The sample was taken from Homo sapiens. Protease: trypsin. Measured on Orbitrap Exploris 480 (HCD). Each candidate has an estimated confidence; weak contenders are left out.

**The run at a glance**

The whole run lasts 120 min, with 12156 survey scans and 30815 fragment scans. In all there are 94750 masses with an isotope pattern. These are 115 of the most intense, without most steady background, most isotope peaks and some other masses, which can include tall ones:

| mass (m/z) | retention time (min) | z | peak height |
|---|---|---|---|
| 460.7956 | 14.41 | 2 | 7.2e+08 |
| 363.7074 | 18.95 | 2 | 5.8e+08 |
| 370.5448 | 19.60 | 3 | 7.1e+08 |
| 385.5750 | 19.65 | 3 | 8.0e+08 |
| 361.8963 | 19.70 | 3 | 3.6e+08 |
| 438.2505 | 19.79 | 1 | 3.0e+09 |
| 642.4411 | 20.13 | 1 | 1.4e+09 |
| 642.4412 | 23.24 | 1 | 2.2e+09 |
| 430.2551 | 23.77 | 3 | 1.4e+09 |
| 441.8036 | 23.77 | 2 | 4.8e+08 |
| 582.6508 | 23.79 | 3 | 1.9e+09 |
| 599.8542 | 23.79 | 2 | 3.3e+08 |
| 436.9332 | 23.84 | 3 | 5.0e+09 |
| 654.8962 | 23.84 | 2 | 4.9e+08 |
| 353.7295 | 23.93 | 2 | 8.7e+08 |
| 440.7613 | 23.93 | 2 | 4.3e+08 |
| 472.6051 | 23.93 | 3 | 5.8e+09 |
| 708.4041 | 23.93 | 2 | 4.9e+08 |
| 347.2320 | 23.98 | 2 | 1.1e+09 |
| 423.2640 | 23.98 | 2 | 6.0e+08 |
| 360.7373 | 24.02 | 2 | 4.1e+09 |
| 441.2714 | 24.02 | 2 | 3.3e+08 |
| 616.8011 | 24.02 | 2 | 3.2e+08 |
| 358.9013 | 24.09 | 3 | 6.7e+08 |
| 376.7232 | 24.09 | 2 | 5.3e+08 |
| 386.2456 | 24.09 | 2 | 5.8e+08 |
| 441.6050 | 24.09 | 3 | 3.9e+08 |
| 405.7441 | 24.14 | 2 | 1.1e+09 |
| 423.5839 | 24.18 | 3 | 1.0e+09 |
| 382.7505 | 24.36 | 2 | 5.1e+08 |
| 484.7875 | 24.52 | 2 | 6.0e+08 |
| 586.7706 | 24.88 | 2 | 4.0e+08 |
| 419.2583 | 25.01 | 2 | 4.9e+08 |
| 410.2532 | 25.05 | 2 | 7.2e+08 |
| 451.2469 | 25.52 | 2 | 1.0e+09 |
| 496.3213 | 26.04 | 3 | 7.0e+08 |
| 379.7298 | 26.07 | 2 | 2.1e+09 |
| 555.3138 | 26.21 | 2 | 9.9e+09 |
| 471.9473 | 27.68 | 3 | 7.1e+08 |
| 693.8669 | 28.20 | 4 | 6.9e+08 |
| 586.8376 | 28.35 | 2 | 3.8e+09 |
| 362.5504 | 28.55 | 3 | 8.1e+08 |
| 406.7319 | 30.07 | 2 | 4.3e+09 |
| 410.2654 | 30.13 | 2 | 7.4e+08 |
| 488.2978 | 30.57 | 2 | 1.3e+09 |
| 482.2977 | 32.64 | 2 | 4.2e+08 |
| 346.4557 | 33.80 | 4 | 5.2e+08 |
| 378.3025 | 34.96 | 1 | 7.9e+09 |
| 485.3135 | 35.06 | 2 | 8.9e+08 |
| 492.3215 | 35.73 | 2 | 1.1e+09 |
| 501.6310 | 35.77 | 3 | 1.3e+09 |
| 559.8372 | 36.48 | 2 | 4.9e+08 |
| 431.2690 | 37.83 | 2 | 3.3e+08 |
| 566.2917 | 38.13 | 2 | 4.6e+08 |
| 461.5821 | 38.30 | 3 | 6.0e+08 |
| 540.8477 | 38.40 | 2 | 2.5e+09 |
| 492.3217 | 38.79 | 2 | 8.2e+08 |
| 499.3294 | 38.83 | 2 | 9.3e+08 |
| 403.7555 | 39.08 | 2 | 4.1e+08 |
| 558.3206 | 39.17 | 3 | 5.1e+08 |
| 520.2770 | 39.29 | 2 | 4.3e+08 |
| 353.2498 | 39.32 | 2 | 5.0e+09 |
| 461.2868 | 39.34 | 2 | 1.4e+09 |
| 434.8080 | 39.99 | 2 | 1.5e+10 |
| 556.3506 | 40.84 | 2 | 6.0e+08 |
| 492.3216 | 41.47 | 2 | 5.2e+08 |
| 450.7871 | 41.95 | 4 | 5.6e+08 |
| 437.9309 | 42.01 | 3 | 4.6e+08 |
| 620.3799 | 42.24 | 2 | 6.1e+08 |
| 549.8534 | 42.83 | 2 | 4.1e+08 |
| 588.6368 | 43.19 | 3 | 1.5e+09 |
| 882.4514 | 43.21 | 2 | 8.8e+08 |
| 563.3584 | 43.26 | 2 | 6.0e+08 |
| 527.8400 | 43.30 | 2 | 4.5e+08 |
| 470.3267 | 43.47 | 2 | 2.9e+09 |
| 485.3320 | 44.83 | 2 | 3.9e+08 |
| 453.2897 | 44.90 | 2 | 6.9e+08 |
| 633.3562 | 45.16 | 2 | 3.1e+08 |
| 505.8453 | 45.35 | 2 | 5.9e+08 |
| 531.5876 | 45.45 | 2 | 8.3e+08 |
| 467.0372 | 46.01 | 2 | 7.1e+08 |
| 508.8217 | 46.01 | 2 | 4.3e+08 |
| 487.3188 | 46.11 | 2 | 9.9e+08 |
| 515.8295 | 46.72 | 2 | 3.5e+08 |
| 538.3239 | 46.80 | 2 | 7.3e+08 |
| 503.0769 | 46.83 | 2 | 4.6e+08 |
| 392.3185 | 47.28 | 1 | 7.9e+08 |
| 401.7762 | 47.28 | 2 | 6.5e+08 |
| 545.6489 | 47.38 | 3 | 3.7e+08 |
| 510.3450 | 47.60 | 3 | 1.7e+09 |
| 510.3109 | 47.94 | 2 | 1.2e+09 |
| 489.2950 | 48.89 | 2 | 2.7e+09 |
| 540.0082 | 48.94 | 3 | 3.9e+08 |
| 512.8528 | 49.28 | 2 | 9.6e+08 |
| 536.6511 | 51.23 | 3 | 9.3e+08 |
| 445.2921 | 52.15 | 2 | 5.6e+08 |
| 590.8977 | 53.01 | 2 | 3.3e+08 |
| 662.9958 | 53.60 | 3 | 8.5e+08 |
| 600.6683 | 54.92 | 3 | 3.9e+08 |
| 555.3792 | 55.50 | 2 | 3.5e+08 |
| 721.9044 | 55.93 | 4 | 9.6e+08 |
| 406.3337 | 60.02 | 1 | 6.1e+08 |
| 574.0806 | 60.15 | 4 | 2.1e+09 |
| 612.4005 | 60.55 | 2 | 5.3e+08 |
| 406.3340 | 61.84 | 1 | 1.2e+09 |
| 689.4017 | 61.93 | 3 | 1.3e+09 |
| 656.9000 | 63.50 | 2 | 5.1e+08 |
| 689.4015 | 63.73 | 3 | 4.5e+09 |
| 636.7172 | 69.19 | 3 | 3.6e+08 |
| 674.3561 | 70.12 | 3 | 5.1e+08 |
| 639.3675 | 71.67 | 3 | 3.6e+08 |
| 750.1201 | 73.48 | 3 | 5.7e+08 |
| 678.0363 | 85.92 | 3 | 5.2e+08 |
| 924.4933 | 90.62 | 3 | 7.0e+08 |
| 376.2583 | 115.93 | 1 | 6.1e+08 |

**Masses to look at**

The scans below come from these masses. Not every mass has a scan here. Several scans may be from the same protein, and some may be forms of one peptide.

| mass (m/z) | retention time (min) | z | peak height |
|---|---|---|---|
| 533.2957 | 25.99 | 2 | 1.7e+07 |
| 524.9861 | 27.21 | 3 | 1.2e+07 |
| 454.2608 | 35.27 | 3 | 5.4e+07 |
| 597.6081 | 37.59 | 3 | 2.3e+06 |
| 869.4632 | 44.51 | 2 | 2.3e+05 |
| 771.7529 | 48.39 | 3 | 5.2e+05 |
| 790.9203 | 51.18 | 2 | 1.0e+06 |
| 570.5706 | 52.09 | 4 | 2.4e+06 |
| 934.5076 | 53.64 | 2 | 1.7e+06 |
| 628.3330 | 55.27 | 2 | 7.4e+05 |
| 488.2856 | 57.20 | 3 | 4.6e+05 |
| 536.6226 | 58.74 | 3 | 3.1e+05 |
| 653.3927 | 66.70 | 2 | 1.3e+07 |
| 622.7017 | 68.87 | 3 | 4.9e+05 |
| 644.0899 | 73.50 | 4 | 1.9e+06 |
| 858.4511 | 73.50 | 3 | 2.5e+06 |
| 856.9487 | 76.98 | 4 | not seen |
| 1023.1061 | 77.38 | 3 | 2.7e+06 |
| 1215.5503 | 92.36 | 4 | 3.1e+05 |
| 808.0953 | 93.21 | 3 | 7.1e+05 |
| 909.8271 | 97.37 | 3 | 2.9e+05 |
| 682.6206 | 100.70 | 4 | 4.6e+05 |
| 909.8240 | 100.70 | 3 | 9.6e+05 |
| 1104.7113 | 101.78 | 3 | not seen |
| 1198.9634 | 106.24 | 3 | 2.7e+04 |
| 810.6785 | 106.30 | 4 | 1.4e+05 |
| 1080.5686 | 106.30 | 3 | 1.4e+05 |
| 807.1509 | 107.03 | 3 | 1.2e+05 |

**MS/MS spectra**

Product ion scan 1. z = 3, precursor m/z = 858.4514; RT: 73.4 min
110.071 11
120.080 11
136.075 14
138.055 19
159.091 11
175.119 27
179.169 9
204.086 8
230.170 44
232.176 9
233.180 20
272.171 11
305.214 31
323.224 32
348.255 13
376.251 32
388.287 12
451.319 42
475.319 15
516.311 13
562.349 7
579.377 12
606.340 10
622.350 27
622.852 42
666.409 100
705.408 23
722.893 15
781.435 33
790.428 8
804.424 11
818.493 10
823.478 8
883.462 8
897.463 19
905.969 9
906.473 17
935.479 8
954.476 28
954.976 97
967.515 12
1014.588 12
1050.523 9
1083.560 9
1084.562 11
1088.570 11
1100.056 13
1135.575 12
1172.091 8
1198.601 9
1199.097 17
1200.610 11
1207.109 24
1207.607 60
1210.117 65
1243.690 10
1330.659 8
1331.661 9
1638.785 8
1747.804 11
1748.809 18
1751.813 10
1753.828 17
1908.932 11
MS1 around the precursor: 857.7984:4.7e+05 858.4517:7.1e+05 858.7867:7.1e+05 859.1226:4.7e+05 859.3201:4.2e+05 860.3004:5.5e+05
Explained peaks: 451.32 y1 +K[+304.2071], 579.38 y2 +Q, 666.41 y3 +S, 781.44 y4 +N[+0.9840], 967.52 y5 +W, 1330.66 y8 +AEY, 376.25 b1 +[+304.2071]-A, 475.32 b2 +V, 705.41 b4 +TE, 818.49 b5 +L, 516.31 b7++ +GR, 1243.69 b9 +PD, 622.35 b9++, 954.48 b14++, 562.35 y2-NH3, 1014.59 b7-NH3, 348.26 a1, 136.08 Imm-Y, 159.09 Imm-W, 305.21 whole tag, 1331.66 y8 13C
Peptide: [+304.2071]-AVTELGRPDAEYWN[+0.9840]SQK[+304.2071]
Certainty: 99%
From: HLA class II histocompatibility antigen, DRB1 beta chain (HLA-DRB1, P01911) (or a close relative)

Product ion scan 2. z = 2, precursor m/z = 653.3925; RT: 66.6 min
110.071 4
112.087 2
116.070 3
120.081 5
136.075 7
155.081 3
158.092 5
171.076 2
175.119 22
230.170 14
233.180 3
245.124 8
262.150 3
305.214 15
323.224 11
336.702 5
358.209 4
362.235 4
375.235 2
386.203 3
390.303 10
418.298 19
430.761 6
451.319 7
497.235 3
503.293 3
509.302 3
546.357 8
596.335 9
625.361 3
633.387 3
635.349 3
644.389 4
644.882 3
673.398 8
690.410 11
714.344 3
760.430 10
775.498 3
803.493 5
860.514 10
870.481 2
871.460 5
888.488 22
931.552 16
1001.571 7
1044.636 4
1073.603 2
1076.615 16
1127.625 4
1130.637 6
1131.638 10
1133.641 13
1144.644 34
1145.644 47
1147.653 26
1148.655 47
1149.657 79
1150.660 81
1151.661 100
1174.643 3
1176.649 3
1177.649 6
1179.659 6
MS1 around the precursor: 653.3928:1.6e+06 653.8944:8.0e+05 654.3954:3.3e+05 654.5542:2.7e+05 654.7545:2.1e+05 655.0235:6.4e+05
Explained peaks: 175.12 y1 +R, 262.15 y2 +S, 375.24 y3 +L, 503.29 y5 +GA, 673.40 y7 +GL, 760.43 y8 +S, 888.49 y9 +Q, 418.30 b1 +[+304.2071]-I, 546.36 b2 +Q, 633.39 b3 +S, 690.41 b4 +G, 803.49 b5 +L, 860.51 b6 +G, 931.55 b7 +A, 1044.64 b8 +L, 158.09 y1-NH3, 245.12 y2-NH3, 358.21 y3-NH3, 870.48 y9-H2O, 871.46 y9-NH3, 390.30 a1, 775.50 a5, 644.39 parent-H2O++, 644.88 parent-NH3++, 386.20 internal-QSGL, 112.09 Imm-R-NH3, 305.21 whole tag
Peptide: [+304.2071]-IQSGLGALSR
Certainty: 99%
From: Caveolae-associated protein 3 (CAVIN3, Q969G5)

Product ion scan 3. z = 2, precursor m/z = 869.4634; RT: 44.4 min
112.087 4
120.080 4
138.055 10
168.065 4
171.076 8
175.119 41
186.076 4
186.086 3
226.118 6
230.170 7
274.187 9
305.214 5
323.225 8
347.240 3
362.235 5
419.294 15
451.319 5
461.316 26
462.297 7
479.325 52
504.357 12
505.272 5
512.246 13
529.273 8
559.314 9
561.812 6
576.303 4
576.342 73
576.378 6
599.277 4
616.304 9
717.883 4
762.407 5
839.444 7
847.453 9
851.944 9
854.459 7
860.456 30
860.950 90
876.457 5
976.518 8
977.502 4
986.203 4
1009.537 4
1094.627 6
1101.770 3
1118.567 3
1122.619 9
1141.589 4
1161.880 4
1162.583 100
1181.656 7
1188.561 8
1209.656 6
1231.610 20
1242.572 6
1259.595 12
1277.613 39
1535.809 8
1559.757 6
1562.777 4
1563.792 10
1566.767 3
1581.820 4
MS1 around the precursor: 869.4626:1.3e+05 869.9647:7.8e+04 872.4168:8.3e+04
Explained peaks: 175.12 y1 +R, 529.27 y4 +PQQ[+0.9840], 616.30 y5 +S, 876.46 y7 +FI, 977.50 y8 +T, 1162.58 y10 +AN, 1277.61 y11 +N[+0.9840], 461.32 b1 +[+304.2071]-R, 576.34 b2 +N[+0.9840], 1009.54 b6, 505.27 b6++, 1122.62 b7 +I, 561.81 b7++, 1209.66 b8 +S, 717.88 b10++ +PQ, 1563.79 b11 +Q[+0.9840], 512.25 y4-NH3, 599.28 y5-NH3, 1259.60 y11-H2O, 559.31 b2-NH3, 1094.63 a7, 1181.66 a8, 1535.81 a11, 860.46 parent-H2O++, 860.95 parent-NH3++, 186.09 internal-AN, 226.12 internal-PQ, 112.09 Imm-R-NH3, 120.08 Imm-F, 305.21 whole tag
Peptide: [+304.2071]-RN[+0.9840]ANTFISPQQ[+0.9840]R
Certainty: 95%
From: Matrix Gla protein (MGP, P08493)

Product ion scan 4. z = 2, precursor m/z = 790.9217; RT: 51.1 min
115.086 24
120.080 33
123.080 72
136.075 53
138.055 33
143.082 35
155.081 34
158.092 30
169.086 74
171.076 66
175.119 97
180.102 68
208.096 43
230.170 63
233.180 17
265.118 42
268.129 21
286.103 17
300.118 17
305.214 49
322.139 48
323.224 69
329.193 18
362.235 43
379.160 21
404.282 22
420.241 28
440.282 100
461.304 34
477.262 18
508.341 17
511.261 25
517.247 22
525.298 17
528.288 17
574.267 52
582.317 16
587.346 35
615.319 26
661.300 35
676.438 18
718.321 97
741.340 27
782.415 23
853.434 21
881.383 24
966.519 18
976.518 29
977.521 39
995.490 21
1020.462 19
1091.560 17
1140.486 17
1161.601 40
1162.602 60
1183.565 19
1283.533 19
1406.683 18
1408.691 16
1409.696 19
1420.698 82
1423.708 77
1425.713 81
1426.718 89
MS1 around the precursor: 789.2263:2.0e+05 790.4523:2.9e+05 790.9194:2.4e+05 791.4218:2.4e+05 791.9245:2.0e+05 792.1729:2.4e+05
Explained peaks: 175.12 y1 +R, 528.29 y4 +PQQ, 615.32 y5 +S, 976.52 y8 +TFI, 1161.60 y10 +AN, 420.24 b1 +[+304.2071]-N[+0.9840], 853.43 b5, 966.52 b6 +I, 158.09 y1-NH3, 511.26 y4-NH3, 120.08 Imm-F, 305.21 whole tag
Peptide: [+304.2071]-N[+0.9840]ANTFISPQQR
Certainty: 98%
From: Matrix Gla protein (MGP, P08493)

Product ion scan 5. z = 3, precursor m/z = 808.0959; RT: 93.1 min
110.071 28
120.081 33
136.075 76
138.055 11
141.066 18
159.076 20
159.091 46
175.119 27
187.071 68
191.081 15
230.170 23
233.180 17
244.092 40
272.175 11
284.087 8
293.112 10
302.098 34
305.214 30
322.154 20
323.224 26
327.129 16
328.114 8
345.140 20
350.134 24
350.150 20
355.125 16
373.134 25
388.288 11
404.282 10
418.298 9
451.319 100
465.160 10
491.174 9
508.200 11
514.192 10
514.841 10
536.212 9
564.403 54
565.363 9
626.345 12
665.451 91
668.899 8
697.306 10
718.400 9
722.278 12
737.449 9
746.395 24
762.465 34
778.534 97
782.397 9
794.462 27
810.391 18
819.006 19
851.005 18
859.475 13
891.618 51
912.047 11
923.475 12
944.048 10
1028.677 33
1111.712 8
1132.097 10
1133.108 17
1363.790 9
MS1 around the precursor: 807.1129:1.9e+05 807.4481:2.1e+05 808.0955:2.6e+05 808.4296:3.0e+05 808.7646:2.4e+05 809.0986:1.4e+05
Explained peaks: 451.32 y1 +K[+304.2071], 564.40 y2 +L, 665.45 y3 +T, 778.53 y4 +L, 891.62 y5 +L, 1028.68 y6 +H, 514.84 y6++, 794.46 y11++, 851.01 y12++ +L, 944.05 y13++ +W, 187.07 b2 +AD, 244.09 b3 +G, 373.13 b4 +E, 722.28 b6 +YW, 1111.71 y7-CH4SO, 762.47 y11-CH4SO++, 819.01 y12-CH4SO++, 912.05 y13-CH4SO++, 355.13 b4-H2O, 159.08 a2, 345.14 a4, 284.09 internal-DGE-H2O, 293.11 internal-EY, 302.10 internal-DGE, 322.15 internal-YW-CO, 350.13 internal-GEY, 350.15 internal-YW, 465.16 internal-DGEY, 536.21 internal-GEYW, 110.07 Imm-H, 136.08 Imm-Y, 159.09 Imm-W, 305.21 whole tag
Peptide: ADGEYWLGLQNM[+15.9949]HLLTLK[+304.2071]
Certainty: 99%
From: Microfibril-associated glycoprotein 4 (MFAP4, P55083)

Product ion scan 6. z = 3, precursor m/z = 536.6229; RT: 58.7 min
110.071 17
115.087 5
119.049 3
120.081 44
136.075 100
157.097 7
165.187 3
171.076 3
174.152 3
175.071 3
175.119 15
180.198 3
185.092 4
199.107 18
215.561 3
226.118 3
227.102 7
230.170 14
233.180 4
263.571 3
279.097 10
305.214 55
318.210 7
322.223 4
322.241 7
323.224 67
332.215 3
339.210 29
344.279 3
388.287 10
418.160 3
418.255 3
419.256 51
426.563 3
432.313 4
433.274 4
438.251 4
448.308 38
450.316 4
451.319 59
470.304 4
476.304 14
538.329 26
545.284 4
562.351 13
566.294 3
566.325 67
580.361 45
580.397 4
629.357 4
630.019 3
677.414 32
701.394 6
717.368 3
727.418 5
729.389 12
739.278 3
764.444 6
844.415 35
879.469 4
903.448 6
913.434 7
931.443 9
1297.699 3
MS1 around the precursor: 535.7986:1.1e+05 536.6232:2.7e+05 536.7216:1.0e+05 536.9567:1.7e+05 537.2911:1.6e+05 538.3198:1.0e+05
Explained peaks: 451.32 y1 +K[+304.2071], 580.36 y2 +E, 677.41 y3 +P, 339.21 y3++, 764.44 y4 +S, 879.47 y5 +D, 419.26 b1 +[+304.2071]-N, 566.33 b2 +F, 729.39 b3 +Y, 844.42 b4 +D, 931.44 b5 +S, 562.35 y2-H2O, 913.43 b5-H2O, 538.33 a2, 701.39 a3, 903.45 a5, 157.10 internal-SP-CO, 185.09 internal-SP, 199.11 internal-PE-CO, 227.10 internal-PE, 279.10 internal-YD, 120.08 Imm-F, 136.08 Imm-Y, 305.21 whole tag
Peptide: [+304.2071]-NFYDSPEK[+304.2071]
Certainty: 99%
From: NADH dehydrogenase [ubiquinone] 1 beta subcomplex subunit 5, mitochondrial (NDUFB5, O43674)

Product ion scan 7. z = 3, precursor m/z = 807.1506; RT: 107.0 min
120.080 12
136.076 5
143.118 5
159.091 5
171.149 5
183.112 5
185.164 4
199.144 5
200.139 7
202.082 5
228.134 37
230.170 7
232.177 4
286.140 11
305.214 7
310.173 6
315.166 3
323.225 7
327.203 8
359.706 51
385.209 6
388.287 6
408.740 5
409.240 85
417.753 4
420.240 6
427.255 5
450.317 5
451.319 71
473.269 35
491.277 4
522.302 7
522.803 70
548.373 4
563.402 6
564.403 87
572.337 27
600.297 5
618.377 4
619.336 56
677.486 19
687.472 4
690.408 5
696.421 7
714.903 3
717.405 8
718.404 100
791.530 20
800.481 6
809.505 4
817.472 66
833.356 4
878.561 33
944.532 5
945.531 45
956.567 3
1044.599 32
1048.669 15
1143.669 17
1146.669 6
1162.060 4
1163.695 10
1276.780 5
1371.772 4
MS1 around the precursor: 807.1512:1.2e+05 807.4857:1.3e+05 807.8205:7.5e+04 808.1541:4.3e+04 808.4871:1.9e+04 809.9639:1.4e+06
Explained peaks: 451.32 y1 +K[+304.2071], 564.40 y2 +L, 677.49 y3 +I, 791.53 y4 +N, 878.56 y5 +S, 1048.67 y7 +GL, 1163.70 y8 +D, 1276.78 y9 +L, 420.24 b1 +[+304.2071]-D, 491.28 b2 +A, 619.34 b3 +Q, 718.40 b4 +V, 817.47 b5 +V, 945.53 b6 +Q, 1044.60 b7 +V, 1143.67 b8 +V, 1371.77 b10 +LD, 1146.67 y8-NH3, 956.57 y15-NH3++, 473.27 b2-H2O, 690.41 a4, 171.15 internal-VV-CO, 199.14 internal-VV, 200.14 internal-QV-CO, 202.08 internal-SN, 228.13 internal-QV, 286.14 internal-LDG, 315.17 internal-LSN, 327.20 internal-QVV, 385.21 internal-VLDG, 427.26 internal-VVLD, 305.21 whole tag
Peptide: [+304.2071]-DAQVVQVVLDGLSNILK[+304.2071]
Certainty: 99%
From: Importin subunit alpha-3 (KPNA4, O00629)

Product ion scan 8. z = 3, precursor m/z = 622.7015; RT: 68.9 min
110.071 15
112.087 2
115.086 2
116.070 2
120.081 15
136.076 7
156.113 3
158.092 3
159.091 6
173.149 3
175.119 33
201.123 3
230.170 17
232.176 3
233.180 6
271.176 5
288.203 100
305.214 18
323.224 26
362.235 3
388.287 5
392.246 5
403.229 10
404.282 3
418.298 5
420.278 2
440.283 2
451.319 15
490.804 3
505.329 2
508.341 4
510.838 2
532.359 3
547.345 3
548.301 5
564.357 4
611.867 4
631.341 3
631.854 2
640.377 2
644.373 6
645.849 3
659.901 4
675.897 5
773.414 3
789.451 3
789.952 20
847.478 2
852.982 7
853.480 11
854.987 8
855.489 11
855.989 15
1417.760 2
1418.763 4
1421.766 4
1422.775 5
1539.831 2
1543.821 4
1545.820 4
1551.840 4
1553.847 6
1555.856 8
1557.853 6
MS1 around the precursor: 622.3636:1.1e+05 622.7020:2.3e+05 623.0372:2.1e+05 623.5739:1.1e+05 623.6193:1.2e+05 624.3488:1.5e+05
Explained peaks: 175.12 y1 +R, 288.20 y2 +I, 403.23 y3 +D, 644.37 y6 +GAI, 773.41 y7 +E, 659.90 y9++ +K[+304.2071]I, 362.24 b1 +[+304.2071]-G, 548.30 b3 +AD, 490.80 b4++ +K[+304.2071], 547.35 b5++ +I, 611.87 b6++ +E, 640.38 b7++ +G, 675.90 b8++ +A, 789.95 b10++ +ID, 158.09 y1-NH3, 271.18 y2-NH3, 112.09 Imm-R-NH3, 305.21 whole tag
Peptide: [+304.2071]-GADK[+304.2071]IEGAIDIR
Certainty: 99%
From: 1-phosphatidylinositol 4,5-bisphosphate phosphodiesterase gamma-1 (PLCG1, P19174)

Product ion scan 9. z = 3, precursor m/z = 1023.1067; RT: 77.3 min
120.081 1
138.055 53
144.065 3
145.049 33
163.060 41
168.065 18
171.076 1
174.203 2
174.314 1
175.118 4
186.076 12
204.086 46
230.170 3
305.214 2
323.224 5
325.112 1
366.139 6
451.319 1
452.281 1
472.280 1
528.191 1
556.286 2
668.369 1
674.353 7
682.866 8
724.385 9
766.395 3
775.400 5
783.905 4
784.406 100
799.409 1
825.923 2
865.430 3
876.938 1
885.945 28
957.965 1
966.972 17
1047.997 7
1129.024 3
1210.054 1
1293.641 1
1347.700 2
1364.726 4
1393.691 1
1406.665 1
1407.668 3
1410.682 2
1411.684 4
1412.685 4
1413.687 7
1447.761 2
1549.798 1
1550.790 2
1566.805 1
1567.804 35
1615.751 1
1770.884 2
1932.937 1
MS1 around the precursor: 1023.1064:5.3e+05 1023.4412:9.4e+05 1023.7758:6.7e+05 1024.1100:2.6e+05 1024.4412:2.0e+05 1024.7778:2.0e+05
Explained peaks: 175.12 y1 +R, 556.29 y4 +SFF, 799.41 y7 +GSV, 452.28 b1 +[+304.2071]-F, 724.39 y6-H2O, 138.06 HexNAc fragment, 144.07 HexNAc fragment, 168.07 HexNAc-2H2O, 186.08 HexNAc-H2O, 204.09 HexNAc, 366.14 HexHexNAc, 528.19 Hex2HexNAc, 682.87 Y0++, 784.41 Y1++, 885.95 Y2++, 966.97 Y3++, 1048.00 Y4++, 1129.02 Y5++, 1364.73 Y0, 1567.80 Y1, 1770.88 Y2, 1932.94 Y3, 120.08 Imm-F, 305.21 whole tag
Peptide: [+304.2071]-FN[+1702.5813]GSVSFFR
Certainty: 90%
From: Microfibril-associated glycoprotein 4 (MFAP4, P55083)

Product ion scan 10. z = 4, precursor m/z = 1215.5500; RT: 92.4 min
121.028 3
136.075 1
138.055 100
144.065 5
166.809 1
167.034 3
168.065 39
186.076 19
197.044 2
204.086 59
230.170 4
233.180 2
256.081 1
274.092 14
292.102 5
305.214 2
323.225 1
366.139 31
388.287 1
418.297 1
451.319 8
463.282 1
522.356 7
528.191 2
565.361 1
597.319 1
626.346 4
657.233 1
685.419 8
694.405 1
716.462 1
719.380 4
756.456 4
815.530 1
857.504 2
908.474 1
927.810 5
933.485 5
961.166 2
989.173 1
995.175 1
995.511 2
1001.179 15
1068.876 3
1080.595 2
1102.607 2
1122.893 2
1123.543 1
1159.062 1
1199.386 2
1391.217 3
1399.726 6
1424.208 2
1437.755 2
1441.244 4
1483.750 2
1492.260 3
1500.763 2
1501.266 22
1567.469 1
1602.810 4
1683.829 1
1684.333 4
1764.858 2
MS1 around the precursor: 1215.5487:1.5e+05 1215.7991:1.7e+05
Explained peaks: 451.32 y1 +K[+304.2071], 522.36 y2 +A, 685.42 y3 +Y, 756.46 y4 +A, 857.50 y5 +T, 597.32 b2 +[+304.2071]-YE, 1080.60 b6, 1437.76 b9 +LED, 719.38 b9++, 138.06 HexNAc fragment, 144.07 HexNAc fragment, 168.07 HexNAc-2H2O, 186.08 HexNAc-H2O, 204.09 HexNAc, 366.14 HexHexNAc, 528.19 Hex2HexNAc, 933.49 Y0+++, 1001.18 Y1+++, 1068.88 Y2+++, 1122.89 Y3+++, 1399.73 Y0++, 1501.27 Y1++, 1602.81 Y2++, 1683.83 Y3++, 1764.86 Y4++, 136.08 Imm-Y, 305.21 whole tag, 1684.33 Y3++ 13C
Peptide: [+304.2071]-YELRVDLEDFENNTAYAK[+304.2071] carrying about 2061 Da of N-glycan of unsettled composition
Certainty: 90%
From: Microfibril-associated glycoprotein 4 (MFAP4, P55083)

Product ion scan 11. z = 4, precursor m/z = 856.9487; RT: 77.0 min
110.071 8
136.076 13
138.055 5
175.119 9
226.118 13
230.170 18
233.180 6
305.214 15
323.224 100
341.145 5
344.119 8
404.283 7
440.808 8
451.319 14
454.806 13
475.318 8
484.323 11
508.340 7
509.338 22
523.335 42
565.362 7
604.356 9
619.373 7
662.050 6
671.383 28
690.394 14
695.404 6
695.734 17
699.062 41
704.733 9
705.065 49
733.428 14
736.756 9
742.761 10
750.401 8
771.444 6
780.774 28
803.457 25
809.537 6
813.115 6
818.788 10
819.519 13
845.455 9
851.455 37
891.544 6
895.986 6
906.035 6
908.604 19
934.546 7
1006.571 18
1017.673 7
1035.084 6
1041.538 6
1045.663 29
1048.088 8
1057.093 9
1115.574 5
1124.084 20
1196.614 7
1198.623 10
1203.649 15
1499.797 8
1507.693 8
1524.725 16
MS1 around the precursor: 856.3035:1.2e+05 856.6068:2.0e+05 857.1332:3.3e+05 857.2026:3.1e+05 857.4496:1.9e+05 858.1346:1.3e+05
Explained peaks: 175.12 y1 +R, 484.32 y4 +PVL, 819.52 y7 +HVV, 934.55 y8 +N[+0.9840], 1203.65 y11 +PGD, 1499.80 y14 +PQA, 750.40 y14++, 1041.54 y20++, 404.28 b1 +[+304.2071]-V, 475.32 b2 +A, 619.37 b4 +SG, 803.46 b6 +PS, 110.07 Imm-H, 305.21 whole tag
Peptide: [+304.2071]-VASGPSPGEGISPQSAQAPQAPGDN[+0.9840]HVVPVLR
Certainty: 90%
From: Major vault protein (MVP, Q14764)

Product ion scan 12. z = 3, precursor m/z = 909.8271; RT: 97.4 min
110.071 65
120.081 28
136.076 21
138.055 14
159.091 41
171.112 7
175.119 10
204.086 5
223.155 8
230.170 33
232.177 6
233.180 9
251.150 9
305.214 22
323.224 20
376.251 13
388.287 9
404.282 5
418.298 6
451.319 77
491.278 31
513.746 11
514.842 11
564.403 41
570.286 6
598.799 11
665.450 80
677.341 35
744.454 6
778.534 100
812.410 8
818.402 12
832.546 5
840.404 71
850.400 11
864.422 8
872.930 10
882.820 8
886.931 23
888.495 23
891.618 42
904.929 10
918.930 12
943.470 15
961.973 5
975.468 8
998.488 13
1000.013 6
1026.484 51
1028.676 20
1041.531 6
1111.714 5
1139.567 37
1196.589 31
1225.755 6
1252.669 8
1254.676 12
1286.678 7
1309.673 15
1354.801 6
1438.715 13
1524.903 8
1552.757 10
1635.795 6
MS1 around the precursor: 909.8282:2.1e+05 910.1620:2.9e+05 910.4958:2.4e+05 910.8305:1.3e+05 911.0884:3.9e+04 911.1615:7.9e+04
Relative to scan 5, the neutral mass is about 305.19 Da heavier. Shared peaks include scan 5's y1, y2, y3, y4, y5, y6 and y6++.
Explained peaks: 451.32 y1 +K[+304.2071], 564.40 y2 +L, 665.45 y3 +T, 778.53 y4 +L, 891.62 y5 +L, 1028.68 y6 +H, 514.84 y6++, 376.25 b1 +[+304.2071]-A, 491.28 b2 +D, 677.34 b4 +GE, 840.40 b5 +Y, 1026.48 b6 +W, 1139.57 b7 +L, 1196.59 b8 +G, 1309.67 b9 +L, 1438.72 b10 +Q[+0.9840], 1552.76 b11 +N, 918.93 b13++ +M[+15.9949]H, 975.47 b14++ +L, 1111.71 y7-CH4SO, 1225.76 y8-CH4SO, 1354.80 y9-CH4SO, 1524.90 y11-CH4SO, 1635.80 b12-CH4SO, 812.41 a5, 998.49 a6, 888.50 parent-CH4SO+++, 171.11 internal-LG, 223.16 internal-HL-CO, 251.15 internal-HL, 110.07 Imm-H, 136.08 Imm-Y, 159.09 Imm-W, 305.21 whole tag
Peptide: [+304.2071]-ADGEYWLGLQ[+0.9840]NM[+15.9949]HLLTLK[+304.2071]
Certainty: 75%
Close rivals: [+304.2071]-ADGEYWLGLQN[+0.9840]M[+15.9949]HLLTLK[+304.2071] (confidence 20%)
From: Microfibril-associated glycoprotein 4 (MFAP4, P55083)

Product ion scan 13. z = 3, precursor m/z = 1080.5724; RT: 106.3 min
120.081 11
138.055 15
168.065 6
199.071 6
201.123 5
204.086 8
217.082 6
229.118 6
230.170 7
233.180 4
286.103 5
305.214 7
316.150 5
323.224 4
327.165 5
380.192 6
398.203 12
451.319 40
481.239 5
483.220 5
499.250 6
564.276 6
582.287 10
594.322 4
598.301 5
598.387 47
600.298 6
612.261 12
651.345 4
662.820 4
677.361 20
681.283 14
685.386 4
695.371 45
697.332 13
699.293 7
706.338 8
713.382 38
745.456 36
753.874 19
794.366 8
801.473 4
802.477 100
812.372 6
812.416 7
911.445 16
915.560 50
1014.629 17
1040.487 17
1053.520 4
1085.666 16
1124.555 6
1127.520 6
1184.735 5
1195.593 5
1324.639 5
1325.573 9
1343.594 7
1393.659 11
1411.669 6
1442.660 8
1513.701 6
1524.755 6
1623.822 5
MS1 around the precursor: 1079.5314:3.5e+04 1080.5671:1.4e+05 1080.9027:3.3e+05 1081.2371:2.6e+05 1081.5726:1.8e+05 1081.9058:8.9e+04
Explained peaks: 451.32 y1 +K[+304.2071], 598.39 y2 +F, 745.46 y3 +F, 802.48 y4 +G, 915.56 y5 +I, 1014.63 y6 +V, 1085.67 y7 +A, 1184.74 y8 +V, 327.17 b4, 398.20 b5 +A, 499.25 b6 +T, 600.30 b7 +T, 713.38 b8 +L, 1053.52 b12, 1124.56 b13 +A, 1195.59 b14 +A, 1324.64 b15 +E, 1411.67 b16 +S, 1524.76 b17 +L, 1623.82 b18 +V, 380.19 b5-H2O, 481.24 b6-H2O, 582.29 b7-H2O, 695.37 b8-H2O, 1393.66 b16-H2O, 685.39 a8, 199.07 internal-ES-H2O, 201.12 internal-SL, 217.08 internal-ES, 229.12 internal-VE, 316.15 internal-VES, 483.22 internal-PDGAAA, 120.08 Imm-F, 305.21 whole tag
Peptide: TGPAATTLPDGAAAESLVESSEVAVIGFFK[+304.2071]
Certainty: 99%
From: Protein disulfide-isomerase (P4HB, P07237)

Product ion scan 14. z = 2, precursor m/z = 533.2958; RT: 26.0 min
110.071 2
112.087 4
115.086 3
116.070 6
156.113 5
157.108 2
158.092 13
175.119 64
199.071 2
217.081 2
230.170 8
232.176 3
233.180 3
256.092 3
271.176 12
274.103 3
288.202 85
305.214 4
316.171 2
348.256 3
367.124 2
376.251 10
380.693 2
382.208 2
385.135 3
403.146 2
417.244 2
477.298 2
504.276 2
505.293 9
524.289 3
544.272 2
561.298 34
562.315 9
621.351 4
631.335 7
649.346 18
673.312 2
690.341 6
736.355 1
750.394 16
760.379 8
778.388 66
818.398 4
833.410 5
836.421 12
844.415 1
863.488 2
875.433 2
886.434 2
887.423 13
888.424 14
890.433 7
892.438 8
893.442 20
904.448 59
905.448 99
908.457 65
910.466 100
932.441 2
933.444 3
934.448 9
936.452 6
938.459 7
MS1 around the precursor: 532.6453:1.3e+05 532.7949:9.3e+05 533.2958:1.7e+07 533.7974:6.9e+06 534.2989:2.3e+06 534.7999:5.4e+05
Explained peaks: 175.12 y1 +R, 288.20 y2 +I, 417.24 y3 +E, 504.28 y4 +S, 561.30 y5 +G, 690.34 y6 +E, 376.25 b1 +[+304.2071]-A, 505.29 b2 +E, 562.32 b3 +G, 649.35 b4 +S, 778.39 b5 +E, 157.11 y1-H2O, 158.09 y1-NH3, 271.18 y2-NH3, 544.27 y5-NH3, 673.31 y6-NH3, 631.34 b4-H2O, 760.38 b5-H2O, 348.26 a1, 477.30 a2, 621.35 a4, 750.39 a5, 524.29 parent-H2O++, 199.07 internal-SE-H2O, 217.08 internal-SE, 256.09 internal-EGS-H2O, 274.10 internal-EGS, 403.15 internal-EGSE, 112.09 Imm-R-NH3, 305.21 whole tag
Peptide: [+304.2071]-AEGSEIR
Certainty: 99%
From: Protein disulfide-isomerase (P4HB, P07237)

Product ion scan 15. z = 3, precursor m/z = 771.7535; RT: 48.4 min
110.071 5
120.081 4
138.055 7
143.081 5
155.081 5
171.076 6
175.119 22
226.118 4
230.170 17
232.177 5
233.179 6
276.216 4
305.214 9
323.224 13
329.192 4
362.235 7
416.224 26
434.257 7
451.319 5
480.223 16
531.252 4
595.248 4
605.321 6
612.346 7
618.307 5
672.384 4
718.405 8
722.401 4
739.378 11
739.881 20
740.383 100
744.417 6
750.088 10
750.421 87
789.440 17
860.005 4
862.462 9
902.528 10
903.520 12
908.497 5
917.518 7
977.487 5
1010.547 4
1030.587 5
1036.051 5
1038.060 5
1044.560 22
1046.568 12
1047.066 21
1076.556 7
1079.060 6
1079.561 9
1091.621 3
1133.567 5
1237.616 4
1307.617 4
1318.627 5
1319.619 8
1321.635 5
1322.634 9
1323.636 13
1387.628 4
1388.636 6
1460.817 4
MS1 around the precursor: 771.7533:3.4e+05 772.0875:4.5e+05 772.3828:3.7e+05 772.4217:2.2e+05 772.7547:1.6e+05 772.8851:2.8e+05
Explained peaks: 175.12 y1 +R, 480.22 y4 +M[+15.9949]SA, 595.25 y5 +N[+0.9840], 434.26 b1 +[+304.2071]-E, 605.32 b3 +GN, 718.41 b4 +L, 789.44 b5 +A, 902.53 b6 +I, 1030.59 b7 +Q, 860.01 b11++, 917.52 b12++ +N[+0.9840], 416.22 y4-CH4SO, 531.25 y5-CH4SO, 1460.82 y11-CH4SO, 750.42 parent-CH4SO+++, 305.21 whole tag
Peptide: [+304.2071]-EGNLAIQQAGK[+304.2071]N[+0.9840]M[+15.9949]SAR
Certainty: 75%
Close rivals: none of these (confidence 25%)
From: Procollagen C-endopeptidase enhancer 2 (PCOLCE2, Q9UKZ9), if the peptide is right

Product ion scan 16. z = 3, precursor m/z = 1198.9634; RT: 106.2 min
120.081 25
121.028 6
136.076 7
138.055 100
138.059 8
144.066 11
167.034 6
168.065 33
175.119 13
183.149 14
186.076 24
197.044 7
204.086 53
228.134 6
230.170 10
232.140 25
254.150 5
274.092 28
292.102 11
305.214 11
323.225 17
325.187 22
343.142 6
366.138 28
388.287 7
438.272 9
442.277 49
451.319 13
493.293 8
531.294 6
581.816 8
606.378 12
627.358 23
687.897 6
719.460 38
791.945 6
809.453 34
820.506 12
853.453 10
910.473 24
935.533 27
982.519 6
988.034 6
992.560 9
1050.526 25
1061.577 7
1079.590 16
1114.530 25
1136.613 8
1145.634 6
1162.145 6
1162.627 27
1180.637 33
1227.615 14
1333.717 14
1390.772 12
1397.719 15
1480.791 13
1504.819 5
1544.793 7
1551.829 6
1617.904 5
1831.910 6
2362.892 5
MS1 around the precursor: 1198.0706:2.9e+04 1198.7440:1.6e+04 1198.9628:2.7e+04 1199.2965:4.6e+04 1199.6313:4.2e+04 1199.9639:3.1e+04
Explained peaks: 175.12 y1 +R, 232.14 y2 +G, 442.28 y4 +PL, 627.36 y6 +GQ, 853.45 y8 +PE, 910.47 y9 +G, 1114.53 y11 +GM[+15.9949], 1227.62 y12 +L, 1397.72 y14 +GL, 1544.79 y15 +F, 493.29 b2 +[+304.2071]-ST, 606.38 b3 +L, 719.46 b4 +I, 820.51 b5 +T, 935.53 b6 +D, 992.56 b7 +G, 1079.59 b8 +S, 1180.64 b9 +T, 1390.77 b11 +PI, 1504.82 b12 +N, 1617.90 b13 +L, 1050.53 y11-CH4SO, 1333.72 y14-CH4SO, 1480.79 y15-CH4SO, 1551.83 y16-CH4SO, 1061.58 b8-H2O, 1162.63 b9-H2O, 228.13 internal-IN, 325.19 internal-PIN, 438.27 internal-PINL, 120.08 Imm-F, 305.21 whole tag
Peptide: [+304.2071]-STLITDGSTPINLFNTAFGLLGM[+15.9949]GPEGQPLGR
Certainty: 99%
From: Major vault protein (MVP, Q14764)

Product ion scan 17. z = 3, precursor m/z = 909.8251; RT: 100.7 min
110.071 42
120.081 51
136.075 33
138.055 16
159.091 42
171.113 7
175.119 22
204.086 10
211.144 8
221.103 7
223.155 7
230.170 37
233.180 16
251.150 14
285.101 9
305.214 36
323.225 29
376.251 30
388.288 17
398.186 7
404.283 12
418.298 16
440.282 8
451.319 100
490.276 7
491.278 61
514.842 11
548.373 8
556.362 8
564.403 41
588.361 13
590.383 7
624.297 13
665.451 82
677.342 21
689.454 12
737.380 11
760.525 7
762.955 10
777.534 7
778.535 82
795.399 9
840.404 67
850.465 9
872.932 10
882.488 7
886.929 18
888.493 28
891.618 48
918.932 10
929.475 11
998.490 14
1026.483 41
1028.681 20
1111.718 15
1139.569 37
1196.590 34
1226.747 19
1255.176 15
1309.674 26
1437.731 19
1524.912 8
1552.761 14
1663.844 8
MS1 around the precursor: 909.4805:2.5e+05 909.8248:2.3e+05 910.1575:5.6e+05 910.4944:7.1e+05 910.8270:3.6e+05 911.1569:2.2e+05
Against scan 5, the neutral mass is about 305.19 Da heavier. The peaks in common include scan 5's y1, y2, y3, y4, y5, y6 and y6++.
Explained peaks: 451.32 y1 +K[+304.2071], 564.40 y2 +L, 665.45 y3 +T, 778.54 y4 +L, 891.62 y5 +L, 1028.68 y6 +H, 514.84 y6++, 588.36 y7++ +M[+15.9949], 376.25 b1 +[+304.2071]-A, 491.28 b2 +D, 677.34 b4 +GE, 840.40 b5 +Y, 1026.48 b6 +W, 1139.57 b7 +L, 1196.59 b8 +G, 1309.67 b9 +L, 1437.73 b10 +Q, 1552.76 b11 +N[+0.9840], 918.93 b13++ +M[+15.9949]H, 760.53 y4-H2O, 1111.72 y7-CH4SO, 556.36 y7-CH4SO++, 1226.75 y8-CH4SO, 1524.91 y11-CH4SO, 998.49 a6, 888.49 parent-CH4SO+++, 171.11 internal-LG, 223.16 internal-HL-CO, 251.15 internal-HL, 285.10 internal-M[+15.9949]H, 398.19 internal-M[+15.9949]HL, 110.07 Imm-H, 136.08 Imm-Y, 159.09 Imm-W, 305.21 whole tag
Peptide: [+304.2071]-ADGEYWLGLQN[+0.9840]M[+15.9949]HLLTLK[+304.2071]
Certainty: 90%
Close rivals: [+304.2071]-ADGEYWLGLQ[+0.9840]NM[+15.9949]HLLTLK[+304.2071] (confidence 5%)
From: Microfibril-associated glycoprotein 4 (MFAP4, P55083)

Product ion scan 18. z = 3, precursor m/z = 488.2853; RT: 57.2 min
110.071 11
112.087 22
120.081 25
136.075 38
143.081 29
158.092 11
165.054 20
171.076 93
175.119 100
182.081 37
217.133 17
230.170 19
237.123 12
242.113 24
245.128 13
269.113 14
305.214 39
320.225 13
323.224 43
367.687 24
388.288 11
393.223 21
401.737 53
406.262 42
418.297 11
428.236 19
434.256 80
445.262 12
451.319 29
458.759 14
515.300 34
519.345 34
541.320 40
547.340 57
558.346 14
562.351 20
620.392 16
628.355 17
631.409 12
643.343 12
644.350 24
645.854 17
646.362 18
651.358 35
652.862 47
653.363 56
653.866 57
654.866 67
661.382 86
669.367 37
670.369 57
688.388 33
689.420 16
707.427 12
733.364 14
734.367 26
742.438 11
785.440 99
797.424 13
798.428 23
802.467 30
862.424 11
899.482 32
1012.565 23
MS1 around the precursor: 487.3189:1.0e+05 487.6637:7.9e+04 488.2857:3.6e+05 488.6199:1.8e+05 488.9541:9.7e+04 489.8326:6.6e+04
Explained peaks: 175.12 y1 +R, 445.26 y3 +NR, 558.35 y4 +I, 802.47 y6 +PF, 401.74 y6++, 458.76 y7++ +N, 515.30 y8++ +L, 434.26 b1 +[+304.2071]-E, 547.34 b2 +L, 661.38 b3 +N, 158.09 y1-NH3, 428.24 y3-NH3, 541.32 y4-NH3, 688.39 y5-NH3, 785.44 y6-NH3, 393.22 y6-NH3++, 899.48 y7-NH3, 1012.57 y8-NH3, 644.35 b3-NH3, 406.26 a1, 519.35 a2, 217.13 internal-PF-CO, 245.13 internal-PF, 628.36 internal-PFINR, 112.09 Imm-R-NH3, 120.08 Imm-F, 305.21 whole tag
Peptide: [+304.2071]-ELNPFINRR
Certainty: 99%
From: Matrix Gla protein (MGP, P08493)

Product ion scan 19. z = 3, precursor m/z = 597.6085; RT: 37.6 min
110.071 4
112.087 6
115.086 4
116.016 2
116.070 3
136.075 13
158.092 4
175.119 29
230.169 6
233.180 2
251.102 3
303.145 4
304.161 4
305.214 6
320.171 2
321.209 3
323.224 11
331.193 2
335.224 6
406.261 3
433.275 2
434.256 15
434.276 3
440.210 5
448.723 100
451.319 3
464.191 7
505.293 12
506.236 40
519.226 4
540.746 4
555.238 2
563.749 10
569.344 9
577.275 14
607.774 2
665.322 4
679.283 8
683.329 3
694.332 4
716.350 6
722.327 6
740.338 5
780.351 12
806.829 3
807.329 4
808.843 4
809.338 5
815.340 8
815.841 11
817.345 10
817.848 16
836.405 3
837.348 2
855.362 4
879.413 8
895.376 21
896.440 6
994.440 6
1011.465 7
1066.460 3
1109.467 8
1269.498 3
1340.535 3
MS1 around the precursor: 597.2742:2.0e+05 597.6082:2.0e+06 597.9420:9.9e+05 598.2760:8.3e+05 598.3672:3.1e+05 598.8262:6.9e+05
Explained peaks: 175.12 y1 +R, 304.16 y2 +E, 464.19 y3 +C[+57.0215], 577.28 y4 +L, 896.44 y6 +YR, 448.72 y6++, 1011.47 y7 +D, 506.24 y7++, 563.75 y8++ +D, 679.28 y10++ +AC[+57.0215], 434.26 b1 +[+304.2071]-E, 505.29 b2 +A, 665.32 b3 +C[+57.0215], 780.35 b4 +D, 895.38 b5 +D, 607.77 b7++ +YR, 158.09 y1-NH3, 716.35 y5-NH3, 879.41 y6-NH3, 440.21 y6-NH3++, 994.44 y7-NH3, 1109.47 y8-NH3, 555.24 y8-NH3++, 1269.50 y9-NH3, 1340.54 y10-NH3, 406.26 a1, 320.17 internal-YR, 112.09 Imm-R-NH3, 136.08 Imm-Y, 305.21 whole tag
Peptide: [+304.2071]-EAC[+57.0215]DDYRLC[+57.0215]ER
Certainty: 99%
From: Matrix Gla protein (MGP, P08493)

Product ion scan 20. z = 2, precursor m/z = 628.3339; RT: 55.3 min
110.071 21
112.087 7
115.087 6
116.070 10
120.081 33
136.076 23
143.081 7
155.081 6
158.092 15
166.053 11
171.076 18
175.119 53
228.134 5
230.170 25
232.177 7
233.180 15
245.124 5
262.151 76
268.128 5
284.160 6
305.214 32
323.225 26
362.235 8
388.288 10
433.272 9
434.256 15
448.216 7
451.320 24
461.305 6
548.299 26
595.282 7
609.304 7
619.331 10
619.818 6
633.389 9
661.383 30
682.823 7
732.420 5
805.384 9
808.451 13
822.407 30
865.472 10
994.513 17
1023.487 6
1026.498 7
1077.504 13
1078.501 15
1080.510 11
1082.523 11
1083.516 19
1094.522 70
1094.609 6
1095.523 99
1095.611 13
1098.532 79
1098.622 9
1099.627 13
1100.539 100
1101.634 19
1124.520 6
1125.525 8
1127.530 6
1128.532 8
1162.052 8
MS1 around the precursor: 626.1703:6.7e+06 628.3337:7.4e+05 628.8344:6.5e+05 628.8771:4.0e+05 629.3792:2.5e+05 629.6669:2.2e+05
Explained peaks: 175.12 y1 +R, 262.15 y2 +S, 448.22 y4 +GE, 595.28 y5 +F, 822.41 y7 +NI, 434.26 b1 +[+304.2071]-E, 548.30 b2 +N, 661.38 b3 +I, 808.45 b4 +F, 865.47 b5 +G, 994.51 b6 +E, 158.09 y1-NH3, 245.12 y2-NH3, 805.38 y7-NH3, 633.39 a3, 619.33 parent-H2O++, 619.82 parent-NH3++, 112.09 Imm-R-NH3, 120.08 Imm-F, 305.21 whole tag
Peptide: [+304.2071]-ENIFGESR
Certainty: 99%
From: Protein kinase C delta type (PRKCD, Q05655)

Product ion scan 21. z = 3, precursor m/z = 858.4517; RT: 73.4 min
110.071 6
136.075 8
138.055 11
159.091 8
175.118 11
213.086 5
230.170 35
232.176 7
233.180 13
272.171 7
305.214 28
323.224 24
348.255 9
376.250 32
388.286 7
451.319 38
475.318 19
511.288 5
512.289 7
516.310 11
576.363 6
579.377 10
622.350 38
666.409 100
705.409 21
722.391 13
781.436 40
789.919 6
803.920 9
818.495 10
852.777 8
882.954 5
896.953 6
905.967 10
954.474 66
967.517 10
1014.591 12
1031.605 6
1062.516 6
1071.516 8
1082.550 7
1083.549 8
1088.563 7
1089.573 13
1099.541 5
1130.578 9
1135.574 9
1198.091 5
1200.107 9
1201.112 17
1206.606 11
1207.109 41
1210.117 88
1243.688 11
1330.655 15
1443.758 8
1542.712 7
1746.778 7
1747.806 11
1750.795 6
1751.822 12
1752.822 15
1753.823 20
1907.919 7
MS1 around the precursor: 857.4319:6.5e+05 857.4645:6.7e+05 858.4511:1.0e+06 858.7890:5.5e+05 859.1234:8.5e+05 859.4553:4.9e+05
Same precursor as scan 1 and at about the same time. Shared peaks include that scan's b9++, b14++, y1, y2, y3, y4, y5 and y8.
Explained peaks: 451.32 y1 +K[+304.2071], 579.38 y2 +Q, 666.41 y3 +S, 781.44 y4 +N[+0.9840], 967.52 y5 +W, 1130.58 y6 +Y, 1330.66 y8 +AE, 376.25 b1 +[+304.2071]-A, 475.32 b2 +V, 576.36 b3 +T, 705.41 b4 +E, 818.50 b5 +L, 1031.61 b7 +GR, 516.31 b7++, 1243.69 b9 +PD, 622.35 b9++, 722.39 b11++ +AE, 803.92 b12++ +Y, 896.95 b13++ +W, 954.47 b14++ +N[+0.9840], 1014.59 b7-NH3, 348.26 a1, 852.78 parent-NH3+++, 213.09 internal-PD, 136.08 Imm-Y, 159.09 Imm-W, 305.21 whole tag
Peptide: [+304.2071]-AVTELGRPDAEYWN[+0.9840]SQK[+304.2071]
Certainty: 99%
From: HLA class II histocompatibility antigen, DRB1 beta chain (HLA-DRB1, P01911) (or a close relative)

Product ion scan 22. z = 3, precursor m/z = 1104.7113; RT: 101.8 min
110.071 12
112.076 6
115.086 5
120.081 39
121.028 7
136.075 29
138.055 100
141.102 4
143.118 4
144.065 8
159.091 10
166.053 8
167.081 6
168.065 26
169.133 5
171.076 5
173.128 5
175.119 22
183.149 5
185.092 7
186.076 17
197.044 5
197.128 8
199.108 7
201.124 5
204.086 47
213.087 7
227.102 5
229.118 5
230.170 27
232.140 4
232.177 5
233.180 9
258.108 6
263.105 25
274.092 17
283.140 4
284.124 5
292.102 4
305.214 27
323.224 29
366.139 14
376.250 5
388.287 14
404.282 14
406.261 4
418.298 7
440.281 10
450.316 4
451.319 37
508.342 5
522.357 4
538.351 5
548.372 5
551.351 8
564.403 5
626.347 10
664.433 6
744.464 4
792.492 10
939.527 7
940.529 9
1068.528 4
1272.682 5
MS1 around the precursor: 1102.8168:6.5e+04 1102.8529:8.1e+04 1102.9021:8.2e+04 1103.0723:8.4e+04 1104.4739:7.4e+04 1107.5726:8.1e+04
Explained peaks: no assignments
Peptide: none found

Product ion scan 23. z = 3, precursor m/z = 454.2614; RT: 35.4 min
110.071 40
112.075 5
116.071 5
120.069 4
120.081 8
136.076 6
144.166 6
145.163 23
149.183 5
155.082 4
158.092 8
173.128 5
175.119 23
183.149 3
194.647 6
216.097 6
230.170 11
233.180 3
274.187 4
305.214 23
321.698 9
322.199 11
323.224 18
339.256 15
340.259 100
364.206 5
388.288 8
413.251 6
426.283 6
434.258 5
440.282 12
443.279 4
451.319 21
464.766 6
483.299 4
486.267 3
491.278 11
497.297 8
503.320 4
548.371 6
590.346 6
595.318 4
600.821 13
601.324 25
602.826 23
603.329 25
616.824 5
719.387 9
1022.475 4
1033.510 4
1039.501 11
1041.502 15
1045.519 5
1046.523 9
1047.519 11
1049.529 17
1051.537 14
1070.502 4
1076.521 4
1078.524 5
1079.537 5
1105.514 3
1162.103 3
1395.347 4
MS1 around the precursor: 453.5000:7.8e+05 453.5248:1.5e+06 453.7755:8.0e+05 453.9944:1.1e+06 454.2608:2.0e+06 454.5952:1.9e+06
Explained peaks: no assignments
Peptide: no reliable match

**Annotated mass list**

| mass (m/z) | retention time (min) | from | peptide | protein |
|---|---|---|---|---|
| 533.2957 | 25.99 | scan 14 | [+304.2071]-AEGSEIR | P4HB |
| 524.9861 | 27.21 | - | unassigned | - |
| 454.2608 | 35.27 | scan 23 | unassigned | - |
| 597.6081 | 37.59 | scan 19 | [+304.2071]-EAC[+57.0215]DDYRLC[+57.0215]ER | MGP |
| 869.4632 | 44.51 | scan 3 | [+304.2071]-RN[+0.9840]ANTFISPQQ[+0.9840]R | MGP |
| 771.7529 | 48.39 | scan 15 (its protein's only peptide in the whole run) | [+304.2071]-EGNLAIQQAGK[+304.2071]N[+0.9840]M[+15.9949]SAR (uncertain) | PCOLCE2, if the peptide is right (rests on one peptide) |
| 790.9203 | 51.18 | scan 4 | [+304.2071]-N[+0.9840]ANTFISPQQR | MGP |
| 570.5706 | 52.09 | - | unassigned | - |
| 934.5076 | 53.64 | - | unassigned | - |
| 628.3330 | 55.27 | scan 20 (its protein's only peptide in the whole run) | [+304.2071]-ENIFGESR | PRKCD (rests on one peptide) |
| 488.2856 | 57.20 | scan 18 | [+304.2071]-ELNPFINRR | MGP |
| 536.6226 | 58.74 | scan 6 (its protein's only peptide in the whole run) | [+304.2071]-NFYDSPEK[+304.2071] | NDUFB5 (rests on one peptide) |
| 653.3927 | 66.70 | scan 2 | [+304.2071]-IQSGLGALSR | CAVIN3 |
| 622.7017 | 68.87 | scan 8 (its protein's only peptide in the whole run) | [+304.2071]-GADK[+304.2071]IEGAIDIR | PLCG1 (rests on one peptide) |
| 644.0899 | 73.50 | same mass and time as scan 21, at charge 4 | [+304.2071]-AVTELGRPDAEYWN[+0.9840]SQK[+304.2071] | HLA-DRB1 (or a close relative) |
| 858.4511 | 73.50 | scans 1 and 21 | [+304.2071]-AVTELGRPDAEYWN[+0.9840]SQK[+304.2071] | HLA-DRB1 (or a close relative) |
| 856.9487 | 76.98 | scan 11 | [+304.2071]-VASGPSPGEGISPQSAQAPQAPGDN[+0.9840]HVVPVLR | MVP |
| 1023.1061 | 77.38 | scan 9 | [+304.2071]-FN[+1702.5813]GSVSFFR | MFAP4 |
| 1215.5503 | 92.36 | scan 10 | [+304.2071]-YELRVDLEDFENNTAYAK[+304.2071] plus an N-glycan near 2061 Da; its composition is open | MFAP4 |
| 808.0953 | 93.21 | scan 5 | ADGEYWLGLQNM[+15.9949]HLLTLK[+304.2071] | MFAP4 |
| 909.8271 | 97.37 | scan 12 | [+304.2071]-ADGEYWLGLQ[+0.9840]NM[+15.9949]HLLTLK[+304.2071] (site uncertain) | MFAP4 |
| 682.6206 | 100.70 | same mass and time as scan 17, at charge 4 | [+304.2071]-ADGEYWLGLQN[+0.9840]M[+15.9949]HLLTLK[+304.2071] (site uncertain) | MFAP4 |
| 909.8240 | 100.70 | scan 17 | [+304.2071]-ADGEYWLGLQN[+0.9840]M[+15.9949]HLLTLK[+304.2071] (site uncertain) | MFAP4 |
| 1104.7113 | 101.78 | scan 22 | unassigned | - |
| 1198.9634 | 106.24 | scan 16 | [+304.2071]-STLITDGSTPINLFNTAFGLLGM[+15.9949]GPEGQPLGR | MVP |
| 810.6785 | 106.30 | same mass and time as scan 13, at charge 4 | TGPAATTLPDGAAAESLVESSEVAVIGFFK[+304.2071] | P4HB |
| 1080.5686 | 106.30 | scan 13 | TGPAATTLPDGAAAESLVESSEVAVIGFFK[+304.2071] | P4HB |
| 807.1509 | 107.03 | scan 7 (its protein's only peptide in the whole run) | [+304.2071]-DAQVVQVVLDGLSNILK[+304.2071] | KPNA4 (rests on one peptide) |

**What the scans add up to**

- Scans 3, 4, 18 and 19: 4 peptides of Matrix Gla protein (MGP, P08493). These scans cover residues 30-49 and 71-81 of its 103 residues.
- Scans 5, 9, 10, 12 and 17: 3 peptides of Microfibril-associated glycoprotein 4 (MFAP4, P55083). These scans cover residues 86-94, 106-123 and 126-143 of its 255 residues.
- Scans 11 and 16: 2 peptides of Major vault protein (MVP, Q14764). These scans cover residues 829-860 and 862-893 of its 893 residues.
- Scans 13 and 14: 2 peptides of Protein disulfide-isomerase (P4HB, P07237). These scans cover residues 72-78 and 133-162 of its 508 residues.